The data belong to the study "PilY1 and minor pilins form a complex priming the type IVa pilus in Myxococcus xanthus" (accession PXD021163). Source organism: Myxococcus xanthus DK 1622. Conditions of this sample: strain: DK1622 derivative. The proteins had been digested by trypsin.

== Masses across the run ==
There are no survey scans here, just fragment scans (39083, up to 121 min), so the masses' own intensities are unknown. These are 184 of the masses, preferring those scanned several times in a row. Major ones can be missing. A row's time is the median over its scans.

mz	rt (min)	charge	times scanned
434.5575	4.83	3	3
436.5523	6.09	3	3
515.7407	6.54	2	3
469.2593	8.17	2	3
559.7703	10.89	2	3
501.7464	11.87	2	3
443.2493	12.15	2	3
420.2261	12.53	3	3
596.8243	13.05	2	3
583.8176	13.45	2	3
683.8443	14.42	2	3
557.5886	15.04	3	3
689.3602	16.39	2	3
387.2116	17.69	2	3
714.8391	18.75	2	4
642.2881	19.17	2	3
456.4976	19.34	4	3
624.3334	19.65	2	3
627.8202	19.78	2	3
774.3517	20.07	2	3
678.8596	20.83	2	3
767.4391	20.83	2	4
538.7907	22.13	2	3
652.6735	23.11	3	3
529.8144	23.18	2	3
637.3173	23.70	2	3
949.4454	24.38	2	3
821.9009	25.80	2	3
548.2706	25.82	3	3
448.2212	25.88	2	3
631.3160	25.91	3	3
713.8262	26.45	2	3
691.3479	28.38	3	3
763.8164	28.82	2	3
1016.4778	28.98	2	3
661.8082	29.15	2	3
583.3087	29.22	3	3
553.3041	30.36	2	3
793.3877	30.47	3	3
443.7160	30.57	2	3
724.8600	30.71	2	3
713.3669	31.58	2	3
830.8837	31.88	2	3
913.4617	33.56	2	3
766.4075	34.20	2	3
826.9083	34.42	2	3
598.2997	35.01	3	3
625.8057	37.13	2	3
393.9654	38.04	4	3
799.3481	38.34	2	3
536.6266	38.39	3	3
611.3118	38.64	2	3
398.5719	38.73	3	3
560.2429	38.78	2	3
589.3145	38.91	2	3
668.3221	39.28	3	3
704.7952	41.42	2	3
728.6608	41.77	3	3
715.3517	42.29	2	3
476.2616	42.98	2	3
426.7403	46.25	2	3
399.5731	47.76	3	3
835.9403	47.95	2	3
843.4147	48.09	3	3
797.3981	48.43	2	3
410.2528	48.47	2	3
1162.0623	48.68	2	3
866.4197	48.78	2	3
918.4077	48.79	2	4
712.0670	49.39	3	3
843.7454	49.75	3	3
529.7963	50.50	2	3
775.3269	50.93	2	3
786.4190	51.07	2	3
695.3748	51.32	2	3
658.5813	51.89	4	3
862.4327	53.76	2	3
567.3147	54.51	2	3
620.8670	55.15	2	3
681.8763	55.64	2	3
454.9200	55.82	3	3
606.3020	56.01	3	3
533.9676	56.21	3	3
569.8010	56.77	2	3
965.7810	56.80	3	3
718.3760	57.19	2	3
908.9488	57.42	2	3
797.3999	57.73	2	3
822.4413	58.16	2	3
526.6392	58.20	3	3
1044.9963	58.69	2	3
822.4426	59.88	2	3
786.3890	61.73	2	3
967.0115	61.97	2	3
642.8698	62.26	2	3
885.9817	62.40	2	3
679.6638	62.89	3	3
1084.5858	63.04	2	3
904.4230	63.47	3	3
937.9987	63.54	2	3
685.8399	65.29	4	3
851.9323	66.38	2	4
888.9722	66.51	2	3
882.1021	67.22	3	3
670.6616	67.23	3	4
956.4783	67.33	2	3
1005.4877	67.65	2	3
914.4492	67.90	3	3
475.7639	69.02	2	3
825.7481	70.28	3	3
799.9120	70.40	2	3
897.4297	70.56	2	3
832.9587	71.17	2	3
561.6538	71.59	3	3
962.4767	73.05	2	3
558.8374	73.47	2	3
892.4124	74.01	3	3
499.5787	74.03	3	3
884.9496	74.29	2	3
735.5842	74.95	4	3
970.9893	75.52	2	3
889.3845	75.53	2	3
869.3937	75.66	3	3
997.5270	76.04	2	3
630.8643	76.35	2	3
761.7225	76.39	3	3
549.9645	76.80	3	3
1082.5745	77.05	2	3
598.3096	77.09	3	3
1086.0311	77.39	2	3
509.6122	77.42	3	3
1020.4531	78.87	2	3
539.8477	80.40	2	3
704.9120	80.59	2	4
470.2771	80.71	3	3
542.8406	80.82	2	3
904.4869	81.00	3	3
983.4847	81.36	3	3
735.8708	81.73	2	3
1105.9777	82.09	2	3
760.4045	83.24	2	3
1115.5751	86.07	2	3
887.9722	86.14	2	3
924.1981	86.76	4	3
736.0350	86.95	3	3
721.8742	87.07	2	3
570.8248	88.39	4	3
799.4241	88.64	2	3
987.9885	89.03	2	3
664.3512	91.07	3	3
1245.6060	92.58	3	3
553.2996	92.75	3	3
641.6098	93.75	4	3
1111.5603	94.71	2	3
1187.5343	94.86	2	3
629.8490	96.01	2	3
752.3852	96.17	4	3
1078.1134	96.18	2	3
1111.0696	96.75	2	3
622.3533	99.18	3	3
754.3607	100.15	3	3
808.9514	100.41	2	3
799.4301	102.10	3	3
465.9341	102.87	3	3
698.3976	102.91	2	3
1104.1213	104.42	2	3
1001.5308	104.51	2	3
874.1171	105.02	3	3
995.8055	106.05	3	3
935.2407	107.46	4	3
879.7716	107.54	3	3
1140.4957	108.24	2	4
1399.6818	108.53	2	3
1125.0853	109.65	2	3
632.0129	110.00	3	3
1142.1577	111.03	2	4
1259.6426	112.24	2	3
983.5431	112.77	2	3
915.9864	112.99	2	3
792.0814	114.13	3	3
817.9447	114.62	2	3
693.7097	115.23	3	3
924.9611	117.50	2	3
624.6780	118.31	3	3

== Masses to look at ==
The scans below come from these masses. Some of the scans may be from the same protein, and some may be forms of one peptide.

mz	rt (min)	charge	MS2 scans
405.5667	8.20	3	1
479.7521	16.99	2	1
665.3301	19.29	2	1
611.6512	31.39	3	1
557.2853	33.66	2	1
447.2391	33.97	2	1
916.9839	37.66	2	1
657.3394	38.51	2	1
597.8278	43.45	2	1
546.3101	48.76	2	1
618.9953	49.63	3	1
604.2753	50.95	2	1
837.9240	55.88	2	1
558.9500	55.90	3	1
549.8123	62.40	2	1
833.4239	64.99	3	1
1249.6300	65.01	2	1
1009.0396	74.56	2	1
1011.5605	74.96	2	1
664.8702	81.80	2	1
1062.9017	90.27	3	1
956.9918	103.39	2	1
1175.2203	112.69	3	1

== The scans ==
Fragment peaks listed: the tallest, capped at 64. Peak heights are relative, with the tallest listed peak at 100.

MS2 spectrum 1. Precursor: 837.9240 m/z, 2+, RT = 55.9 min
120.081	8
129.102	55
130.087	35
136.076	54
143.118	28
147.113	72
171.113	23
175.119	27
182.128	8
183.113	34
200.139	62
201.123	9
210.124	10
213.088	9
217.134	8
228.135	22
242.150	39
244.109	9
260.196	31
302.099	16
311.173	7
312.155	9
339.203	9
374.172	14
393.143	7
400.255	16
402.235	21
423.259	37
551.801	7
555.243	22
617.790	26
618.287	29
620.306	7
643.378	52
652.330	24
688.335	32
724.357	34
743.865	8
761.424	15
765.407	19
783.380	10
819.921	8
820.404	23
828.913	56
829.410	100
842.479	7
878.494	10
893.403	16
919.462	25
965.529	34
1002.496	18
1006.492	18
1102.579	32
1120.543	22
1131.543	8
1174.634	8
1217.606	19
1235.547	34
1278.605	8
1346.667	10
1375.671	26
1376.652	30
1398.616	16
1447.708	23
Peak annotations: y1-H2O+ (129.102), y1-NH3+ (130.087), imm Y (136.076), y1+ (147.113), int(VT-H2O) (183.113), a2+ (200.139), int(VT) (201.123), b2-H2O+ (210.124), b2+ (228.135), y2+ (260.196), b3-H2O+ (311.173), b3-NH3+ (312.155), int(NDY) (393.143), y3+ (423.259), y9++ (551.801), b5-H2O+ (555.243), b11-H2O++ (617.790), b11-NH3++ (618.287), y5+ (652.330), y12++ (724.357), y6+ (765.407), prec-H2O++ (828.913), prec-NH3++ (829.410), y7+ (878.494), b8-NH3+ (893.403), y8+ (965.529), b9-NH3+ (1006.492), y9+ (1102.579), b10-NH3+ (1120.543), y10+ (1217.606), b11-NH3+ (1235.547), y11+ (1346.667), b12-NH3+ (1398.616), y12+ (1447.708)
Match: QVTEDHSLLNDYLK
Reliability: 99%
Source protein: Protein phosphatase 1 (pph1, Q1DAQ0)

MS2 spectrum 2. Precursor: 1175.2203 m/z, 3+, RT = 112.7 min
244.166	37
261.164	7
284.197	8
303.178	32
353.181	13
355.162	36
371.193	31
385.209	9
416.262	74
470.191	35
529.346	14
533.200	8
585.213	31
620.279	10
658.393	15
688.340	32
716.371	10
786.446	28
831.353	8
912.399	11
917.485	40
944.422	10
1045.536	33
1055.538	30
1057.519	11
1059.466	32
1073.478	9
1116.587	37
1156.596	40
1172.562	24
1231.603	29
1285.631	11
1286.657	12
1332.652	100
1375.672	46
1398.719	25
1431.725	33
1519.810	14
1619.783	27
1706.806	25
Peak annotations: y2+ (303.178), int(QEI-H2O) (353.181), int(EPQ) (355.162), int(QEI) (371.193), y6-NH3++ (385.209), y3+ (416.262), int(PQED) (470.191), y4+ (529.346), int(PQEDD) (585.213), y5+ (658.393), y12++ (716.371), y6+ (786.446), b8+ (912.399), y7+ (917.485), y8+ (1045.536), b9+ (1059.466), y9+ (1116.587), b10+ (1172.562), y10+ (1231.603), b11+ (1285.631), y11+ (1332.652), y12+ (1431.725), y14+ (1619.783), y15+ (1706.806)
Match: VEPQEDDVFLLC(cam)SDGLSGMVTDAQMQEILQR
Reliability: 99%
Source protein: Protein phosphatase 1 (pph1, Q1DAQ0)

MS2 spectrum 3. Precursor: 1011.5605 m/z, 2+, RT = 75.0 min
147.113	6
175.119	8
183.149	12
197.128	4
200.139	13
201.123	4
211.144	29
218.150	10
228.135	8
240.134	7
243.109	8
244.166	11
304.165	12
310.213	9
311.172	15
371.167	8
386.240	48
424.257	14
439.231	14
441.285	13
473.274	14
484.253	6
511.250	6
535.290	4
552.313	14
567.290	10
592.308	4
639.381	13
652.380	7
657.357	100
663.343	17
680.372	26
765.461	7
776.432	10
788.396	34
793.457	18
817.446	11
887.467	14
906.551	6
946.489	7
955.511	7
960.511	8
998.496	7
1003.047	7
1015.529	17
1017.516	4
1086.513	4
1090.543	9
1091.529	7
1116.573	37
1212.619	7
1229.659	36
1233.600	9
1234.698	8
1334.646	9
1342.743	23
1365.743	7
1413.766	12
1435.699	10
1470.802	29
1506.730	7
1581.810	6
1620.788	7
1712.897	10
Peak annotations: y1+ (147.113), a2+ (183.149), int(PV) (197.128), y2-H2O+ (200.139), y2-NH3+ (201.123), b2+ (211.144), y2+ (218.150), int(QV) (228.135), int(PAA) (240.134), int(NQ) (243.109), b3+ (310.213), int(PVN) (311.172), int(NQGA) (371.167), y4+ (386.240), b4+ (424.257), int(PVNQ) (439.231), y5+ (473.274), int(PSSPAA) (511.250), b5-NH3+ (535.290), b5+ (552.313), int(PVNQGA) (567.290), b6-NH3+ (592.308), a7+ (652.380), y7+ (657.357), b7-NH3+ (663.343), b7+ (680.372), a8+ (765.461), b8-NH3+ (776.432), y8+ (788.396), b8+ (793.457), y9+ (887.467), b9+ (906.551), y19-NH3++ (946.489), y10-NH3+ (998.496), prec-NH3++ (1003.047), y10+ (1015.529), y11+ (1116.573), y12-NH3+ (1212.619), y12+ (1229.659), y13+ (1342.743), b13+ (1365.743), y14+ (1413.766), y15+ (1470.802), y16-NH3+ (1581.810), y17+ (1712.897)
Match: LPVNQGAILTQVMPSSPAAK
Reliability: 99%
Source protein: Peptidase, S1C (Protease Do) subfamily (MXAN_2995, Q1D819)

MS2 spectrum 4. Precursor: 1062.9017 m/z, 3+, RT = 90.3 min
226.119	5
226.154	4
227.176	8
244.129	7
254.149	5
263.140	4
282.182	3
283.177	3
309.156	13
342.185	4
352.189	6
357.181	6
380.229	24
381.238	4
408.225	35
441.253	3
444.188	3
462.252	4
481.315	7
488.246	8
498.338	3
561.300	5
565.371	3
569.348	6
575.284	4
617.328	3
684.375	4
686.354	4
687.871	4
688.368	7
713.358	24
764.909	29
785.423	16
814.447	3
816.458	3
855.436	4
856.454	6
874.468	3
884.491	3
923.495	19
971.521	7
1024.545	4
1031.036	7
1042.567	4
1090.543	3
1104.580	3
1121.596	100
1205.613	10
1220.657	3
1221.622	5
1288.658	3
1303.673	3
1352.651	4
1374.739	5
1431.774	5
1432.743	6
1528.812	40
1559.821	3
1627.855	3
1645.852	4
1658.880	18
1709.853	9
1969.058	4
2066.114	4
Peak annotations: int(PQ) (226.119), int(KP) (226.154), b2+ (227.176), int(DK) (244.129), int(VPG) (254.149), int(PGPG) (309.156), int(PLM) (342.185), y6++ (357.181), int(PGPGV) (408.225), int(PLMV) (441.253), y8++ (462.252), y4+ (488.246), y10++ (561.300), b6+ (617.328), y13++ (687.871), b7+ (688.368), y6+ (713.358), y15++ (764.909), y16++ (814.447), b9-H2O+ (856.454), b9+ (874.468), y8+ (923.495), y9+ (1024.545), b11+ (1090.543), y10-NH3+ (1104.580), y10+ (1121.596), y11+ (1220.657), y13+ (1374.739), y14+ (1431.774), y15+ (1528.812), b15+ (1559.821), b16+ (1658.880), y19+ (1969.058), b21+ (2066.114)
Match: LLEGGFASVTDKPLMVPGPGVPTPIPQPSER
Reliability: 99%
Source protein: PatA-like N-terminal domain-containing protein (MXAN_5196, Q1D1X4)

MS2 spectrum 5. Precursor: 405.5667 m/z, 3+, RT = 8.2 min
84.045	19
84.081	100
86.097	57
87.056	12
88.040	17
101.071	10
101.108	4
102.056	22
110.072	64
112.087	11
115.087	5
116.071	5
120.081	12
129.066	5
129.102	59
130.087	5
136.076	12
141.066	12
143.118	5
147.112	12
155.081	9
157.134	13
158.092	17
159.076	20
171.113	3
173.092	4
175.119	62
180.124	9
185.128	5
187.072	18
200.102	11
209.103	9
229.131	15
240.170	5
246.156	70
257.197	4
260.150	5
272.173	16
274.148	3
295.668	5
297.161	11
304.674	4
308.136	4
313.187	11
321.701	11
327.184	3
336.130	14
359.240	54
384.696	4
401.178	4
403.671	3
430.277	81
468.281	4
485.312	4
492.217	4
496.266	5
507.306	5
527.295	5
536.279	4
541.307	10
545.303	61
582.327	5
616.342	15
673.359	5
Peak annotations: imm E-H2O (84.045), imm K-NH3 (84.081), imm L/I (86.097), imm N (87.056), imm D (88.040), a1+ (101.108), imm E (102.056), imm R-NH3 (112.087), b2++ (129.102), int(AL-CO) (157.134), y1-NH3+ (158.092), int(AD-CO) (159.076), y1+ (175.119), y3++ (180.124), int(AL) (185.128), int(AD) (187.072), y2-NH3+ (229.131), b2-NH3+ (240.170), y2+ (246.156), b2+ (257.197), b6-NH3++ (327.184), y3+ (359.240), b7-NH3++ (384.696), y4+ (430.277), b4-NH3+ (468.281), b4+ (485.312), y5-H2O+ (527.295), y5+ (545.303), b5-NH3+ (582.327), y6+ (616.342)
Match: KKVENADALAR
Reliability: 99%
Source protein: Peptidase, S1C (Protease Do) subfamily (MXAN_2995, Q1D819)

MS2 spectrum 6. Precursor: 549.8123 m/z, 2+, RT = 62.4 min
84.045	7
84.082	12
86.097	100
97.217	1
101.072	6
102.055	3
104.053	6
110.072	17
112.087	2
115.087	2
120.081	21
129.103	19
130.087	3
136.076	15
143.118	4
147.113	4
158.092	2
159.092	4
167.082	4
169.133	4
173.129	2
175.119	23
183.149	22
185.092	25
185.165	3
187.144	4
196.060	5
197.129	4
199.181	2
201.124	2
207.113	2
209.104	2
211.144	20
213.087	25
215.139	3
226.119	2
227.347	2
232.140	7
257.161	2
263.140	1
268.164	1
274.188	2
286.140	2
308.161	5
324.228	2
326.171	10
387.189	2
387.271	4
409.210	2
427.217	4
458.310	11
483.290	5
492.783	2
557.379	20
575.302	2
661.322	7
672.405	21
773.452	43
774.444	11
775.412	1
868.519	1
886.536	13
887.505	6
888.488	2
Peak annotations: imm L/I (86.097), imm R-NH3 (112.087), y1-NH3+ (158.092), y1+ (175.119), int(PL-CO) (183.149), a2+ (185.092), int(LT-CO) (187.144), int(LT-H2O) (197.129), int(PL) (211.144), b2+ (213.087), int(LT) (215.139), y2-NH3+ (257.161), y2+ (274.188), int(DVA) (286.140), b3-H2O+ (308.161), b3+ (326.171), int(TDVA) (387.189), y3+ (387.271), b4-H2O+ (409.210), b4+ (427.217), y4+ (458.310), y9-H2O++ (483.290), y5+ (557.379), y6+ (672.405), y7+ (773.452), y8-H2O+ (868.519), y8+ (886.536)
Match: DPLTDVALVR
Reliability: 99%
Source protein: Peptidase, S1C (Protease Do) subfamily (MXAN_2995, Q1D819)

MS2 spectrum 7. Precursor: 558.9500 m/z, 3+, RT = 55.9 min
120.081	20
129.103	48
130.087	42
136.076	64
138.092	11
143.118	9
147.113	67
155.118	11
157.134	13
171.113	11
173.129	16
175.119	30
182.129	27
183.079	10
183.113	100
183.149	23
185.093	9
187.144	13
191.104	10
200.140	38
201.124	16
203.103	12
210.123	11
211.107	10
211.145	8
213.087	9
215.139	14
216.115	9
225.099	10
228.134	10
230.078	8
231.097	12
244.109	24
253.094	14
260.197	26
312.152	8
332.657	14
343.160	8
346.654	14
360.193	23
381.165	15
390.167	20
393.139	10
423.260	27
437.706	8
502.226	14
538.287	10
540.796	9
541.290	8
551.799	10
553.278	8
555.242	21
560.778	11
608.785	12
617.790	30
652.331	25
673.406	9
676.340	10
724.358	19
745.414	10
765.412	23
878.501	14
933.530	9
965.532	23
Same neutral mass as scan 1, in a different charge state and at about the same time. Shared peaks include that scan's y2+, y3+, y5+, y6+, y7+, y8+, y9++ and y12++.
Peak annotations: y1-H2O+ (129.103), y1-NH3+ (130.087), imm Y (136.076), y1+ (147.113), int(VT-CO) (173.129), int(VT-H2O) (183.113), a2+ (200.140), int(VT) (201.124), int(TE-CO) (203.103), b2-H2O+ (210.123), b2-NH3+ (211.107), int(TE-H2O) (213.087), int(HS) (225.099), b2+ (228.134), int(ND) (230.078), int(TE) (231.097), int(DH) (253.094), y2+ (260.197), b3-NH3+ (312.152), int(LND) (343.160), b6-H2O++ (346.654), b7-H2O++ (390.167), int(NDY) (393.139), y3+ (423.260), y4+ (538.287), y9++ (551.799), prec-NH3+++ (553.278), b5-H2O+ (555.242), b11-H2O++ (617.790), y5+ (652.331), y12++ (724.358), y6+ (765.412), y7+ (878.501), y8+ (965.532)
Match: QVTEDHSLLNDYLK
Reliability: 99%
Source protein: Protein phosphatase 1 (pph1, Q1DAQ0)

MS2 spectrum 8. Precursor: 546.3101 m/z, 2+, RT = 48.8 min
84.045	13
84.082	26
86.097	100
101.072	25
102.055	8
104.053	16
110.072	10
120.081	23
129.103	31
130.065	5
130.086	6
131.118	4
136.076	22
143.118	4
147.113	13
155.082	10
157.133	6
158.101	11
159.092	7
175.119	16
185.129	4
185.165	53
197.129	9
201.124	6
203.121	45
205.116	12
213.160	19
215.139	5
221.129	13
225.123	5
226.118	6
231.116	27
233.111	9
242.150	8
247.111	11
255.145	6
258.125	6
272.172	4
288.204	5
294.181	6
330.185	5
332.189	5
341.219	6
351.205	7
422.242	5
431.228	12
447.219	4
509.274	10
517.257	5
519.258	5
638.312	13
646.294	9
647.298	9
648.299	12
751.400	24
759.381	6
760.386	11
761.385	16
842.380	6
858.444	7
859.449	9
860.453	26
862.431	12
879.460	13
Peak annotations: imm E-H2O (84.045), imm K-NH3 (84.082), imm L/I (86.097), imm Q (101.072), imm E (102.055), imm F (120.081), y1-H2O+ (129.103), y1-NH3+ (130.086), y1+ (147.113), a2+ (185.165), b2+ (213.160), y2+ (294.181), b3+ (341.219), y3+ (351.205), y4+ (422.242), y8-H2O++ (431.228), y5+ (509.274), y6+ (638.312), y7+ (751.400), y8-NH3+ (862.431), y8+ (879.460)
Match: VLQIESAGFK
Reliability: 99%
Source protein: Deoxyguanosinetriphosphate triphosphohydrolase (MXAN_5163, Q1D207)

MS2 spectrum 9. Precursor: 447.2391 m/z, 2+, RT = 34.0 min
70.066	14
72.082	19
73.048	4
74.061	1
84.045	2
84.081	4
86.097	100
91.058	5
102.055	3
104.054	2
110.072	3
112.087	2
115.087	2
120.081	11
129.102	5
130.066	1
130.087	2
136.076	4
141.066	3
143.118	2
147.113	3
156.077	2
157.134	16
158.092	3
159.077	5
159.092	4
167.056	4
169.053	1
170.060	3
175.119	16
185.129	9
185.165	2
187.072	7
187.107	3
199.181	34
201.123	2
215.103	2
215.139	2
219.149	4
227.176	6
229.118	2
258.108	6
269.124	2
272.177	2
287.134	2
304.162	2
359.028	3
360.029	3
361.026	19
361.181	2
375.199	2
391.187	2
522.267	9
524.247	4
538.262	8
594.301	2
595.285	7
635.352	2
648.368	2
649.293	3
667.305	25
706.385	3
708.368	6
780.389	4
Peak annotations: imm E-H2O (84.045), imm L/I (86.097), imm E (102.055), imm R-NH3 (112.087), imm F (120.081), y1-NH3+ (158.092), y1+ (175.119), a2+ (199.181), b2+ (227.176), y2-NH3+ (287.134), y2+ (304.162), y4+ (538.262), y5-H2O+ (649.293), y5+ (667.305), y6+ (780.389)
Match: LIESFER
Reliability: 99%
Source protein: PatA-like N-terminal domain-containing protein (MXAN_5196, Q1D1X4)

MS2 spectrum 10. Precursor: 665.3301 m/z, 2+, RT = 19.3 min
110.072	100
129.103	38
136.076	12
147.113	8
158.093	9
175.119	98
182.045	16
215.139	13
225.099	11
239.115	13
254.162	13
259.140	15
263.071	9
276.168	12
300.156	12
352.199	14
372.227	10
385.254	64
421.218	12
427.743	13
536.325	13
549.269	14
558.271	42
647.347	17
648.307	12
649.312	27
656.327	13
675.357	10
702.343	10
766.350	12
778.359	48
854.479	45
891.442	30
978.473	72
Peak annotations: imm H (110.072), y1-NH3+ (158.093), y1+ (175.119), b2+ (215.139), int(HS) (225.099), int(TH) (239.115), b3+ (352.199), b4-H2O+ (421.218), y10-H2O++ (549.269), y10++ (558.271), y6+ (649.312), prec-H2O++ (656.327), y7+ (778.359), y8+ (891.442), y9+ (978.473)
Match: LTHSIEASC(cam)VGR
Reliability: 99%
Source protein: Deoxyguanosinetriphosphate triphosphohydrolase (MXAN_5163, Q1D207)

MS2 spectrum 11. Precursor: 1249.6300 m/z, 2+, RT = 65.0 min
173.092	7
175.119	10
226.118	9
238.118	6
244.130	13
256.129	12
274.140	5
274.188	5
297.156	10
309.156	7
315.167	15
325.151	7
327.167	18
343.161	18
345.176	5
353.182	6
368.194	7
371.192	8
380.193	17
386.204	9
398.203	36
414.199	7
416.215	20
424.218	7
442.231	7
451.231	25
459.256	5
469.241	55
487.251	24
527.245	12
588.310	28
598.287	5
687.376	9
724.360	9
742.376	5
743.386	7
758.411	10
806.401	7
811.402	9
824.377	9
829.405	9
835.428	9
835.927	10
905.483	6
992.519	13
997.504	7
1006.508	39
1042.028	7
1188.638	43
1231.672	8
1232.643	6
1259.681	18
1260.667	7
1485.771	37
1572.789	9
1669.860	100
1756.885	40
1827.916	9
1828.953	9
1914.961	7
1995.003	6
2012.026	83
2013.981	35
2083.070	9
Peak annotations: b2+ (173.092), y1+ (175.119), int(ATA-H2O) (226.118), int(ATA) (244.130), b3-H2O+ (256.129), b3+ (274.140), y2+ (274.188), int(ATAA) (315.167), b4-H2O+ (327.167), int(PSAS) (343.161), b4+ (345.176), y3-NH3+ (386.204), b5-H2O+ (398.203), int(VGQE) (414.199), b5+ (416.215), a6+ (459.256), b6-H2O+ (469.241), b6+ (487.251), int(PSASPS) (527.245), y5+ (588.310), y6+ (687.376), b9-H2O+ (724.360), b9+ (742.376), y14++ (743.386), y7+ (758.411), b10-H2O+ (811.402), b10+ (829.405), y16++ (835.428), y16++ M+1 (835.927), y8+ (905.483), y9+ (992.519), y20-H2O++ (997.504), y20++ (1006.508), y21++ (1042.028), y11+ (1188.638), y12+ (1259.681), y14+ (1485.771), y15+ (1572.789), y16+ (1669.860), y17+ (1756.885), y18+ (1827.916), y19+ (1914.961), y20-NH3+ (1995.003), y20+ (2012.026), y21+ (2083.070)
Match: TATAAAPSASPSPEAPVSFAVGQEVR
Reliability: 99%
Source protein: PspA (MXAN_1890, Q1DB38)

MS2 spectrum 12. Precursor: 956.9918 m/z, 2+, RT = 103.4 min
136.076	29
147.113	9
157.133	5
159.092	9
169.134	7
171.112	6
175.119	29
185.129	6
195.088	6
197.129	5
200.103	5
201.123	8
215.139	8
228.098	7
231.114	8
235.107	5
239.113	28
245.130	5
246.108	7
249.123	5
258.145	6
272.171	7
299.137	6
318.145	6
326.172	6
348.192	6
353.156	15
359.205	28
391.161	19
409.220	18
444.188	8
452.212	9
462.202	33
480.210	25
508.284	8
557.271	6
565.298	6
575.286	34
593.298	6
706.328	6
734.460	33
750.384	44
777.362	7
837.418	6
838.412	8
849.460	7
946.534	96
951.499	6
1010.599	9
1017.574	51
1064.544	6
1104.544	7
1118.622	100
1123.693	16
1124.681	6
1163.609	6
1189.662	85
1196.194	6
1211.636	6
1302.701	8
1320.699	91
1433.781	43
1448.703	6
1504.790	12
Peak annotations: imm Y (136.076), int(AL-CO) (157.133), y1+ (175.119), int(AL) (185.129), b3-H2O+ (228.098), int(YA) (235.107), int(LM) (245.130), b3+ (246.108), int(PDL) (326.172), int(YAL) (348.192), b4-H2O+ (391.161), y3+ (409.220), a5+ (452.212), b5-H2O+ (462.202), b5+ (480.210), y4+ (508.284), a6+ (565.298), b6-H2O+ (575.286), b6+ (593.298), b7-H2O+ (706.328), y6+ (734.460), b8-H2O+ (777.362), y8+ (946.534), y9+ (1017.574), y10+ (1118.622), y11+ (1189.662), y12-H2O+ (1302.701), y12+ (1320.699), y13+ (1433.781), b15+ (1504.790)
Match: SGTYALMATAPDLLVFSR
Reliability: 99%
Source protein: PatA-like N-terminal domain-containing protein (MXAN_5196, Q1D1X4)

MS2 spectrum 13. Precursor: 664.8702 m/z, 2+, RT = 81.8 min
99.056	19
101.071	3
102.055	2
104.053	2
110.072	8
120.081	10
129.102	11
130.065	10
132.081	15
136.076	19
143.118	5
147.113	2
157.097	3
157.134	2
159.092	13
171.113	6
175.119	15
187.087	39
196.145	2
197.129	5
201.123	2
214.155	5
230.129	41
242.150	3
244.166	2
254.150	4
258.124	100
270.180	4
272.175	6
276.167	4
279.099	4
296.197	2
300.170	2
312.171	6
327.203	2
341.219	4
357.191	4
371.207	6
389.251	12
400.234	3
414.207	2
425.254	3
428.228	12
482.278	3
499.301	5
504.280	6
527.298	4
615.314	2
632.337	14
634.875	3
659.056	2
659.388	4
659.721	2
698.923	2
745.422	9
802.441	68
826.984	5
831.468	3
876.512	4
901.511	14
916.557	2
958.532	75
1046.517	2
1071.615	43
Peak annotations: imm Q (101.071), int(GV-CO) (129.102), int(LG-CO) (143.118), int(GV) (157.097), imm W (159.092), int(LG) (171.113), y1+ (175.119), int(IQ-CO) (214.155), a2+ (230.129), int(IQ) (242.150), b2+ (258.124), int(LGV) (270.180), int(WL-CO) (272.175), y2+ (276.167), int(WL) (300.170), int(LGVG) (327.203), int(WLG) (357.191), b3+ (371.207), y3+ (389.251), a4+ (400.234), b4+ (428.228), a5+ (499.301), y4+ (504.280), b5+ (527.298), y5-NH3+ (615.314), y5+ (632.337), y6+ (745.422), y7+ (802.441), y8+ (901.511), y9+ (958.532), y10+ (1071.615)
Match: AWLGVGIQDLTR
Reliability: 99%
Source protein: Peptidase, S1C (Protease Do) subfamily (MXAN_2995, Q1D819)

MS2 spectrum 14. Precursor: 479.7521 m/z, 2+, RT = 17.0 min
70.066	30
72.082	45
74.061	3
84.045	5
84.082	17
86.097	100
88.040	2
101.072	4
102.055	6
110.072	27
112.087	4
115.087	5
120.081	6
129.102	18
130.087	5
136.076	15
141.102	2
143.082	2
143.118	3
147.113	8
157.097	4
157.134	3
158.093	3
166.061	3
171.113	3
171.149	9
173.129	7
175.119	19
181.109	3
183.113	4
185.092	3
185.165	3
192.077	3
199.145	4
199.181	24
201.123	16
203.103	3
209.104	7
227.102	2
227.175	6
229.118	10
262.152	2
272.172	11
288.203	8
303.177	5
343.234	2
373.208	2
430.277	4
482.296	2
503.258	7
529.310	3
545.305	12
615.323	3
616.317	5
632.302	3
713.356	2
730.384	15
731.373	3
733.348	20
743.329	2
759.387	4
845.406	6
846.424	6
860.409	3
Compared with scan 5, this peptide measures about 256.19 Da lighter. The peaks in common include scan 5's y1+, y4+ and y5+. Moved by the same mass: scan 5's b4+ to 229.118 (b2+ here).
Peak annotations: imm V (72.082), imm E-H2O (84.045), imm L/I (86.097), imm D (88.040), imm E (102.055), imm R-NH3 (112.087), y1-NH3+ (158.093), y1+ (175.119), a2+ (201.123), b2+ (229.118), y4+ (430.277), y5+ (545.305), y7+ (730.384)
Match: VENADALAR
Reliability: 90%
Alternatives: VENADAALR (5%)
These differ by one swap of neighbours.
Source protein: Peptidase, S1C (Protease Do) subfamily (MXAN_2995, Q1D819)

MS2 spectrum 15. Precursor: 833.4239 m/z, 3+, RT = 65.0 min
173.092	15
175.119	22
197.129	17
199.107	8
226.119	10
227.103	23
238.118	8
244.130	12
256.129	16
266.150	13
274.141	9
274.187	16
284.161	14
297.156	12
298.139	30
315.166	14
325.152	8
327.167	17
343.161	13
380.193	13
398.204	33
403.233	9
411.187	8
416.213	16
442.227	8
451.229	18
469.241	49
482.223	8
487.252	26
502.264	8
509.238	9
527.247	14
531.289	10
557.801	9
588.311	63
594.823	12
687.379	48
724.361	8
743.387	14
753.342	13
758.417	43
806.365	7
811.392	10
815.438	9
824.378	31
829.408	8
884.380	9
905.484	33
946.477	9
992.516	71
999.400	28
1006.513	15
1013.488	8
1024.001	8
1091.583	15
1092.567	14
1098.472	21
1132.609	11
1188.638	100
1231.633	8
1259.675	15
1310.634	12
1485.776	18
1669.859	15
Same neutral mass as scan 11, in a different charge state and at about the same time. The peaks in common include that scan's y8+, y9+, y11+, y12+, y14+, y14++, y16+ and y20++.
Peak annotations: b2+ (173.092), y1+ (175.119), int(PV) (197.129), int(PE-CO) (199.107), int(ATA-H2O) (226.119), int(PE) (227.103), int(ATA) (244.130), b3-H2O+ (256.129), y4++ (266.150), b3+ (274.141), y2+ (274.187), int(PVS) (284.161), int(PEA) (298.139), int(ATAA) (315.166), b4-H2O+ (327.167), int(PSAS) (343.161), b5-H2O+ (398.204), y3+ (403.233), int(PSPE) (411.187), b5+ (416.213), b6-H2O+ (469.241), int(PSPEA) (482.223), b6+ (487.252), int(PVSFA) (502.264), int(PSASPS) (527.247), y4+ (531.289), y5+ (588.311), y11++ (594.823), y6+ (687.379), b9-H2O+ (724.361), y14++ (743.387), y7+ (758.417), b10-H2O+ (811.392), b10+ (829.408), y8+ (905.484), y9+ (992.516), y20++ (1006.513), b12+ (1013.488), y10+ (1091.583), y11+ (1188.638), y12+ (1259.675), b15+ (1310.634), y14+ (1485.776), y16+ (1669.859)
Match: TATAAAPSASPSPEAPVSFAVGQEVR
Reliability: 99%
Source protein: PspA (MXAN_1890, Q1DB38)

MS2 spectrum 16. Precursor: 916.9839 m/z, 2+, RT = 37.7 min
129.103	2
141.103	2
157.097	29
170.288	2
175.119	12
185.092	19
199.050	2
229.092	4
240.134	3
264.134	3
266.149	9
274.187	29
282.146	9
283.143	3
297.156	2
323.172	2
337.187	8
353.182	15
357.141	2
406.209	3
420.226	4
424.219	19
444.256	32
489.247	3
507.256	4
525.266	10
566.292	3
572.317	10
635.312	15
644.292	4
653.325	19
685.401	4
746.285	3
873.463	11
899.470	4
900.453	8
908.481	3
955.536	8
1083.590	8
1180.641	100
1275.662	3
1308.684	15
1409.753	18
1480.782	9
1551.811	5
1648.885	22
Peak annotations: a2+ (157.097), y1+ (175.119), b2+ (185.092), int(PAA) (240.134), b3-H2O+ (264.134), int(PPA) (266.149), b3+ (282.146), int(QPA) (297.156), int(PPAA) (337.187), b4+ (353.182), b5-H2O+ (406.209), b5+ (424.219), y4+ (444.256), b6-H2O+ (507.256), b6+ (525.266), int(PPAATQ) (566.292), y5+ (572.317), b7-H2O+ (635.312), b7+ (653.325), y6+ (685.401), y18++ (873.463), prec-NH3++ (908.481), y9+ (955.536), y11+ (1083.590), y12+ (1180.641), y13+ (1308.684), y14+ (1409.753), y15+ (1480.782), y16+ (1551.811), y17+ (1648.885)
Match: SPPAATQPGAGNVLQPATR
Reliability: 99%
Source protein: Peptidase, S1C (Protease Do) subfamily (MXAN_2995, Q1D819)

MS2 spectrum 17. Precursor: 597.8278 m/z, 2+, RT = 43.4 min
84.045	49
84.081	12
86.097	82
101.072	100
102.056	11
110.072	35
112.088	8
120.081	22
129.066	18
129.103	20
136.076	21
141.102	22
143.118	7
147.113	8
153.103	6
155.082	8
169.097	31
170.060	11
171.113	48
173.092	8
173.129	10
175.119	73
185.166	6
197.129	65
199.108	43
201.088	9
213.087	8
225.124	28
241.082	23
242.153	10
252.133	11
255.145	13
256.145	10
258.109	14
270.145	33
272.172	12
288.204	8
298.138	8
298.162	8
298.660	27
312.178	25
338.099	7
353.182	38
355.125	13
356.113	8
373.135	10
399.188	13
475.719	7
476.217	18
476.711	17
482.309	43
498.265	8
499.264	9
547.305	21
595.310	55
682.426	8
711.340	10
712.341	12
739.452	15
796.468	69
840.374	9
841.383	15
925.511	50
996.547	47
Peak annotations: imm E-H2O (84.045), imm L/I (86.097), imm E (102.056), imm R-NH3 (112.088), int(PA-CO) (141.102), int(PA) (169.097), a2+ (171.113), int(AE-CO) (173.092), y1+ (175.119), b2+ (199.108), int(AE) (201.088), a3+ (242.153), b3-H2O+ (252.133), y2-NH3+ (255.145), int(AEG) (258.109), b3+ (270.145), y2+ (272.172), int(PAE) (298.138), b4+ (399.188), y4+ (482.309), y11++ (547.305), y6+ (682.426), y7+ (739.452), y8+ (796.468), y9+ (925.511), y10+ (996.547)
Match: TPAEGGSIPLPR
Reliability: 99%
Source protein: PatA-like N-terminal domain-containing protein (MXAN_5196, Q1D1X4)

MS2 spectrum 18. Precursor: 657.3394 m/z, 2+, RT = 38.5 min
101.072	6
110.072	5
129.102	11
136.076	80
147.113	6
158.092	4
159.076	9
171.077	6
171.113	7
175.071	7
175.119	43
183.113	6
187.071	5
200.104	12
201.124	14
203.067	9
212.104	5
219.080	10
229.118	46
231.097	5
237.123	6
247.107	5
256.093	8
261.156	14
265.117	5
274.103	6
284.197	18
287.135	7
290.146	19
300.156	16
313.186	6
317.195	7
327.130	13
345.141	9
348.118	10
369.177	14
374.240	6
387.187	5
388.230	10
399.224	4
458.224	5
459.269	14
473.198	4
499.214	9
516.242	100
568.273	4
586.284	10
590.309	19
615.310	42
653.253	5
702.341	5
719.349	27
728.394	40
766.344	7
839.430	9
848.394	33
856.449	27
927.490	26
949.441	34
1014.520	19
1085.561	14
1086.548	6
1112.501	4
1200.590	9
Peak annotations: imm Q (101.072), y1-NH3+ (158.092), int(AS) (159.076), y1+ (175.119), int(DA) (187.071), int(AQ) (200.104), a2+ (201.124), b2+ (229.118), int(DAS-H2O) (256.093), int(DAS) (274.103), int(SAQ) (287.135), y2+ (290.146), b3+ (300.156), int(AQL) (313.186), int(DASA) (345.141), b4-H2O+ (369.177), b4+ (387.187), b5+ (458.224), y4-NH3+ (499.214), y4+ (516.242), b6-H2O+ (568.273), b6+ (586.284), y5+ (615.310), y6+ (728.394), y7-NH3+ (839.430), y7+ (856.449), y8+ (927.490), y9+ (1014.520), y10+ (1085.561), y11+ (1200.590)
Match: IDASAQLVPEDR
Reliability: 99%
Source protein: PatA-like N-terminal domain-containing protein (MXAN_5196, Q1D1X4)

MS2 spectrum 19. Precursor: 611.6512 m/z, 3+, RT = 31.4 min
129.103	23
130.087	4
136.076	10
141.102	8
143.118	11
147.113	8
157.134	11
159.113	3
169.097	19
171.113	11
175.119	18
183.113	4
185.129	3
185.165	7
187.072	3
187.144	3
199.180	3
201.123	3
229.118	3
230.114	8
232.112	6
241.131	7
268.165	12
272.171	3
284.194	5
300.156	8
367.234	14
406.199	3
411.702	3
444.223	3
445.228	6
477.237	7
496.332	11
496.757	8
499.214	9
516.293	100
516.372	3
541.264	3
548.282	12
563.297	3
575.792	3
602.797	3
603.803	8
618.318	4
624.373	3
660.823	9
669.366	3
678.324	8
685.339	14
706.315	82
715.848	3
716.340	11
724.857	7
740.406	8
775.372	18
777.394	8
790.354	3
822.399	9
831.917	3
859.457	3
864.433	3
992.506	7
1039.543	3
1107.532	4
Peak annotations: a2+ (143.118), b2+ (171.113), y1+ (175.119), b3+ (284.194), b4-H2O+ (367.234), y4+ (406.199), y8++ (411.702), int(GLHH) (445.228), y5+ (477.237), y10++ (496.757), y6+ (548.282), y12++ (603.803), y13++ (660.823), y7+ (685.339), y14-H2O++ (715.848), y14-NH3++ (716.340), y14++ (724.857), y15++ (775.372), b16-H2O++ (777.394), y8+ (822.399), y16++ (831.917), y10+ (992.506), y11+ (1107.532)
Match: GLITQNVDGLHHAAGSSR
Reliability: 99%
Source protein: NAD-dependent protein deacetylase (cobB, Q1D9X2)

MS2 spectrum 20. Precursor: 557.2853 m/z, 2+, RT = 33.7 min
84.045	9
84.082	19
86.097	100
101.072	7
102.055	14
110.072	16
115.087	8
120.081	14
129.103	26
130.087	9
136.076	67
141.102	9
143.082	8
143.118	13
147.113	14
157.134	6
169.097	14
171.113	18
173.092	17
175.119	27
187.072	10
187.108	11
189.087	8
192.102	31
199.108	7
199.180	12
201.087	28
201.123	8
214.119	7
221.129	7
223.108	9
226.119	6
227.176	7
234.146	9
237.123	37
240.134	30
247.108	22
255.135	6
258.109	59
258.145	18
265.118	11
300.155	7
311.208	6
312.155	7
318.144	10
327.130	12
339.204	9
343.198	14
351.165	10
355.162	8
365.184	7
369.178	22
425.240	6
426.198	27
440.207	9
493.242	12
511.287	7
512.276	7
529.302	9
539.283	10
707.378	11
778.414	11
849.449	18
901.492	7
Peak annotations: imm K-NH3 (84.082), imm L/I (86.097), y1-H2O+ (129.103), y1-NH3+ (130.087), imm Y (136.076), y1+ (147.113), y2+ (234.146), a2+ (237.123), b2-H2O+ (247.108), b2+ (265.118), b3-H2O+ (318.144), int(ATLG) (343.198), y3+ (365.184), y5+ (493.242), y7+ (707.378), y8+ (778.414), y9+ (849.449)
Match: YTAATLGAMSK
Reliability: 99%
Source protein: Deoxyguanosinetriphosphate triphosphohydrolase (MXAN_5163, Q1D207)

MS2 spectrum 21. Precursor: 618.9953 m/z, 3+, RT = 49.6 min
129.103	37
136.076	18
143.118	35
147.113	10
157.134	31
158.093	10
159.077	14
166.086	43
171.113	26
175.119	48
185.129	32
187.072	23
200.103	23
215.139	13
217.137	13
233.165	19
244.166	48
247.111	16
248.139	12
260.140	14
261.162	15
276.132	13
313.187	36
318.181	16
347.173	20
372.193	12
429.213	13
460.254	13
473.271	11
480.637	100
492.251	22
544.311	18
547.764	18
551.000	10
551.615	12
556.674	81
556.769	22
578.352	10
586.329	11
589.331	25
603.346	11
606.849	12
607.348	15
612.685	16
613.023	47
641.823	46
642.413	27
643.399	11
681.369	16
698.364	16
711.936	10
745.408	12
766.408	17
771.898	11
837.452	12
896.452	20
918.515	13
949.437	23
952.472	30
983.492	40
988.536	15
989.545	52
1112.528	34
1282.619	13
Peak annotations: y1-H2O+ (129.103), y1+ (147.113), a2+ (157.134), b2+ (185.129), y2+ (244.166), b3+ (313.187), int(FLG) (318.181), int(AQF) (347.173), b4+ (460.254), y5+ (473.271), y11++ (492.251), y6+ (544.311), y12-H2O++ (547.764), y12++ (556.769), y14++ (641.823), y7+ (681.369), y15++ (698.364), y16++ (771.898), y10+ (896.452), y11+ (983.492), y12+ (1112.528)
Match: IAQFLGIESGSAHAASAPK
Reliability: 99%
Source protein: PspA (MXAN_1890, Q1DB38)
Likely interfering peptide: DAVDAYSLEVR [z=2] - y1+ (175.119), b2+ (187.072), y5+ (603.346), y6+ (766.408), y7+ (837.452), y8+ (952.472)

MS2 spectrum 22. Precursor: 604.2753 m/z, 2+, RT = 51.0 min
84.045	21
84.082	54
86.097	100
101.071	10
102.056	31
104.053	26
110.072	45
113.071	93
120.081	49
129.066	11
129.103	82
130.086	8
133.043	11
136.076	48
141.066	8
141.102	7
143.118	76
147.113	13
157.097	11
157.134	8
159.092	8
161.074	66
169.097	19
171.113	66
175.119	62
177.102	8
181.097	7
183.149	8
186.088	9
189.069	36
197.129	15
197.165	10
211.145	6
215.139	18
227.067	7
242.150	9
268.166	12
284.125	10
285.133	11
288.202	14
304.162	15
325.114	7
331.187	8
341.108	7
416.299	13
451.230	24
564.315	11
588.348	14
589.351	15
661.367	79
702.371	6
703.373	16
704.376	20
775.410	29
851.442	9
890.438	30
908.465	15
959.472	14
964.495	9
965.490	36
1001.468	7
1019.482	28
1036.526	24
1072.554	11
Peak annotations: imm E-H2O (84.045), imm L/I (86.097), imm E (102.056), imm M (104.053), imm F (120.081), a2+ (161.074), y1+ (175.119), b2+ (189.069), y2+ (304.162), y5++ (331.187), y3+ (451.230), y4+ (564.315), y5+ (661.367), y6+ (775.410), y7+ (890.438), y8-H2O+ (1001.468), y8+ (1019.482)
Match: GMEDNPLFER
Reliability: 99%
Source protein: Peptidase, S1C (Protease Do) subfamily (MXAN_2995, Q1D819)

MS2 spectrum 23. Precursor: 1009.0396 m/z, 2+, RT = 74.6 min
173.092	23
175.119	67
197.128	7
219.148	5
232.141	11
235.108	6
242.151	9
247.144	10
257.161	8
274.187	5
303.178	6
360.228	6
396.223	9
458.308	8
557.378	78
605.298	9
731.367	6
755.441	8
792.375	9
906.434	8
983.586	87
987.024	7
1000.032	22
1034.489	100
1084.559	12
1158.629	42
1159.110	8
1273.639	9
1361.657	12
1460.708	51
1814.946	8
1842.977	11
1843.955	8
Against scan 6, the neutral mass is about 918.45 Da heavier. Recurring here: that scan's y1+, y2+, y4+ and y5+.
Peak annotations: y1+ (175.119), b2+ (235.108), y2-NH3+ (257.161), y2+ (274.187), y4+ (458.308), y5+ (557.378), y14++ (755.441), y9+ (983.586), prec-H2O++ (1000.032), b10+ (1034.489), b14+ (1460.708), b18+ (1842.977)
Match: SFSGEVVGRDPLTDVALVR
Reliability: 90%
Source protein: Peptidase, S1C (Protease Do) subfamily (MXAN_2995, Q1D819)

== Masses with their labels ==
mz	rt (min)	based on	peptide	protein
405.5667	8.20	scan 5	KKVENADALAR	Peptidase, S1C (Protease Do) subfamily (Q1D819)
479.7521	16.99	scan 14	VENADALAR	Peptidase, S1C (Protease Do) subfamily (Q1D819)
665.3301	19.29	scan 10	LTHSIEASC(cam)VGR	Deoxyguanosinetriphosphate triphosphohydrolase (Q1D207)
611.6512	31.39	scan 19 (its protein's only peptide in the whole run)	GLITQNVDGLHHAAGSSR	cobB (rests on one peptide)
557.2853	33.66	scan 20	YTAATLGAMSK	Deoxyguanosinetriphosphate triphosphohydrolase (Q1D207)
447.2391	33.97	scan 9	LIESFER	PatA-like N-terminal domain-containing protein (Q1D1X4)
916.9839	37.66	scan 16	SPPAATQPGAGNVLQPATR	Peptidase, S1C (Protease Do) subfamily (Q1D819)
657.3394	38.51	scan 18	IDASAQLVPEDR	PatA-like N-terminal domain-containing protein (Q1D1X4)
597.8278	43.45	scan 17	TPAEGGSIPLPR	PatA-like N-terminal domain-containing protein (Q1D1X4)
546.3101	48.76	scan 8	VLQIESAGFK	Deoxyguanosinetriphosphate triphosphohydrolase (Q1D207)
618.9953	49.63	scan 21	IAQFLGIESGSAHAASAPK	PspA (Q1DB38)
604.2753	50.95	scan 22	GMEDNPLFER	Peptidase, S1C (Protease Do) subfamily (Q1D819)
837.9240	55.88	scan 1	QVTEDHSLLNDYLK	pph1
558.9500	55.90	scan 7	QVTEDHSLLNDYLK	pph1
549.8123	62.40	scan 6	DPLTDVALVR	Peptidase, S1C (Protease Do) subfamily (Q1D819)
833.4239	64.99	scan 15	TATAAAPSASPSPEAPVSFAVGQEVR	PspA (Q1DB38)
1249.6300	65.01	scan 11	TATAAAPSASPSPEAPVSFAVGQEVR	PspA (Q1DB38)
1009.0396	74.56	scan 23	SFSGEVVGRDPLTDVALVR	Peptidase, S1C (Protease Do) subfamily (Q1D819)
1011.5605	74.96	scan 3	LPVNQGAILTQVMPSSPAAK	Peptidase, S1C (Protease Do) subfamily (Q1D819)
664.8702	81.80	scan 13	AWLGVGIQDLTR	Peptidase, S1C (Protease Do) subfamily (Q1D819)
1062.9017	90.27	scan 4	LLEGGFASVTDKPLMVPGPGVPTPIPQPSER	PatA-like N-terminal domain-containing protein (Q1D1X4)
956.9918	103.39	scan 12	SGTYALMATAPDLLVFSR	PatA-like N-terminal domain-containing protein (Q1D1X4)
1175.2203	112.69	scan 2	VEPQEDDVFLLC(cam)SDGLSGMVTDAQMQEILQR	pph1

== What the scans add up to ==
- Scans 1, 2 and 7: 2 peptides of Protein phosphatase 1 (pph1, Q1DAQ0). These scans cover residues 142-155 and 190-220 of its 254 residues.
- Scans 3, 5, 6, 13, 14, 16, 22 and 23: 8 peptides of Peptidase, S1C (Protease Do) subfamily (MXAN_2995, Q1D819). These scans cover residues 32-50, 84-93, 147-165, 285-296, 304-323 and 453-463 of its 493 residues.
- Scans 4, 9, 12, 17 and 18: 5 peptides of PatA-like N-terminal domain-containing protein (MXAN_5196, Q1D1X4). These scans cover residues 43-54, 64-93, 311-341 and 421-427 of its 481 residues.
- Scans 8, 10 and 20: 3 peptides of Deoxyguanosinetriphosphate triphosphohydrolase (MXAN_5163, Q1D207). These scans cover residues 64-75, 181-191 and 367-376 of its 472 residues.
- Scans 11, 15 and 21: 2 peptides of PspA (MXAN_1890, Q1DB38). These scans cover residues 38-56 and 117-142 of its 185 residues.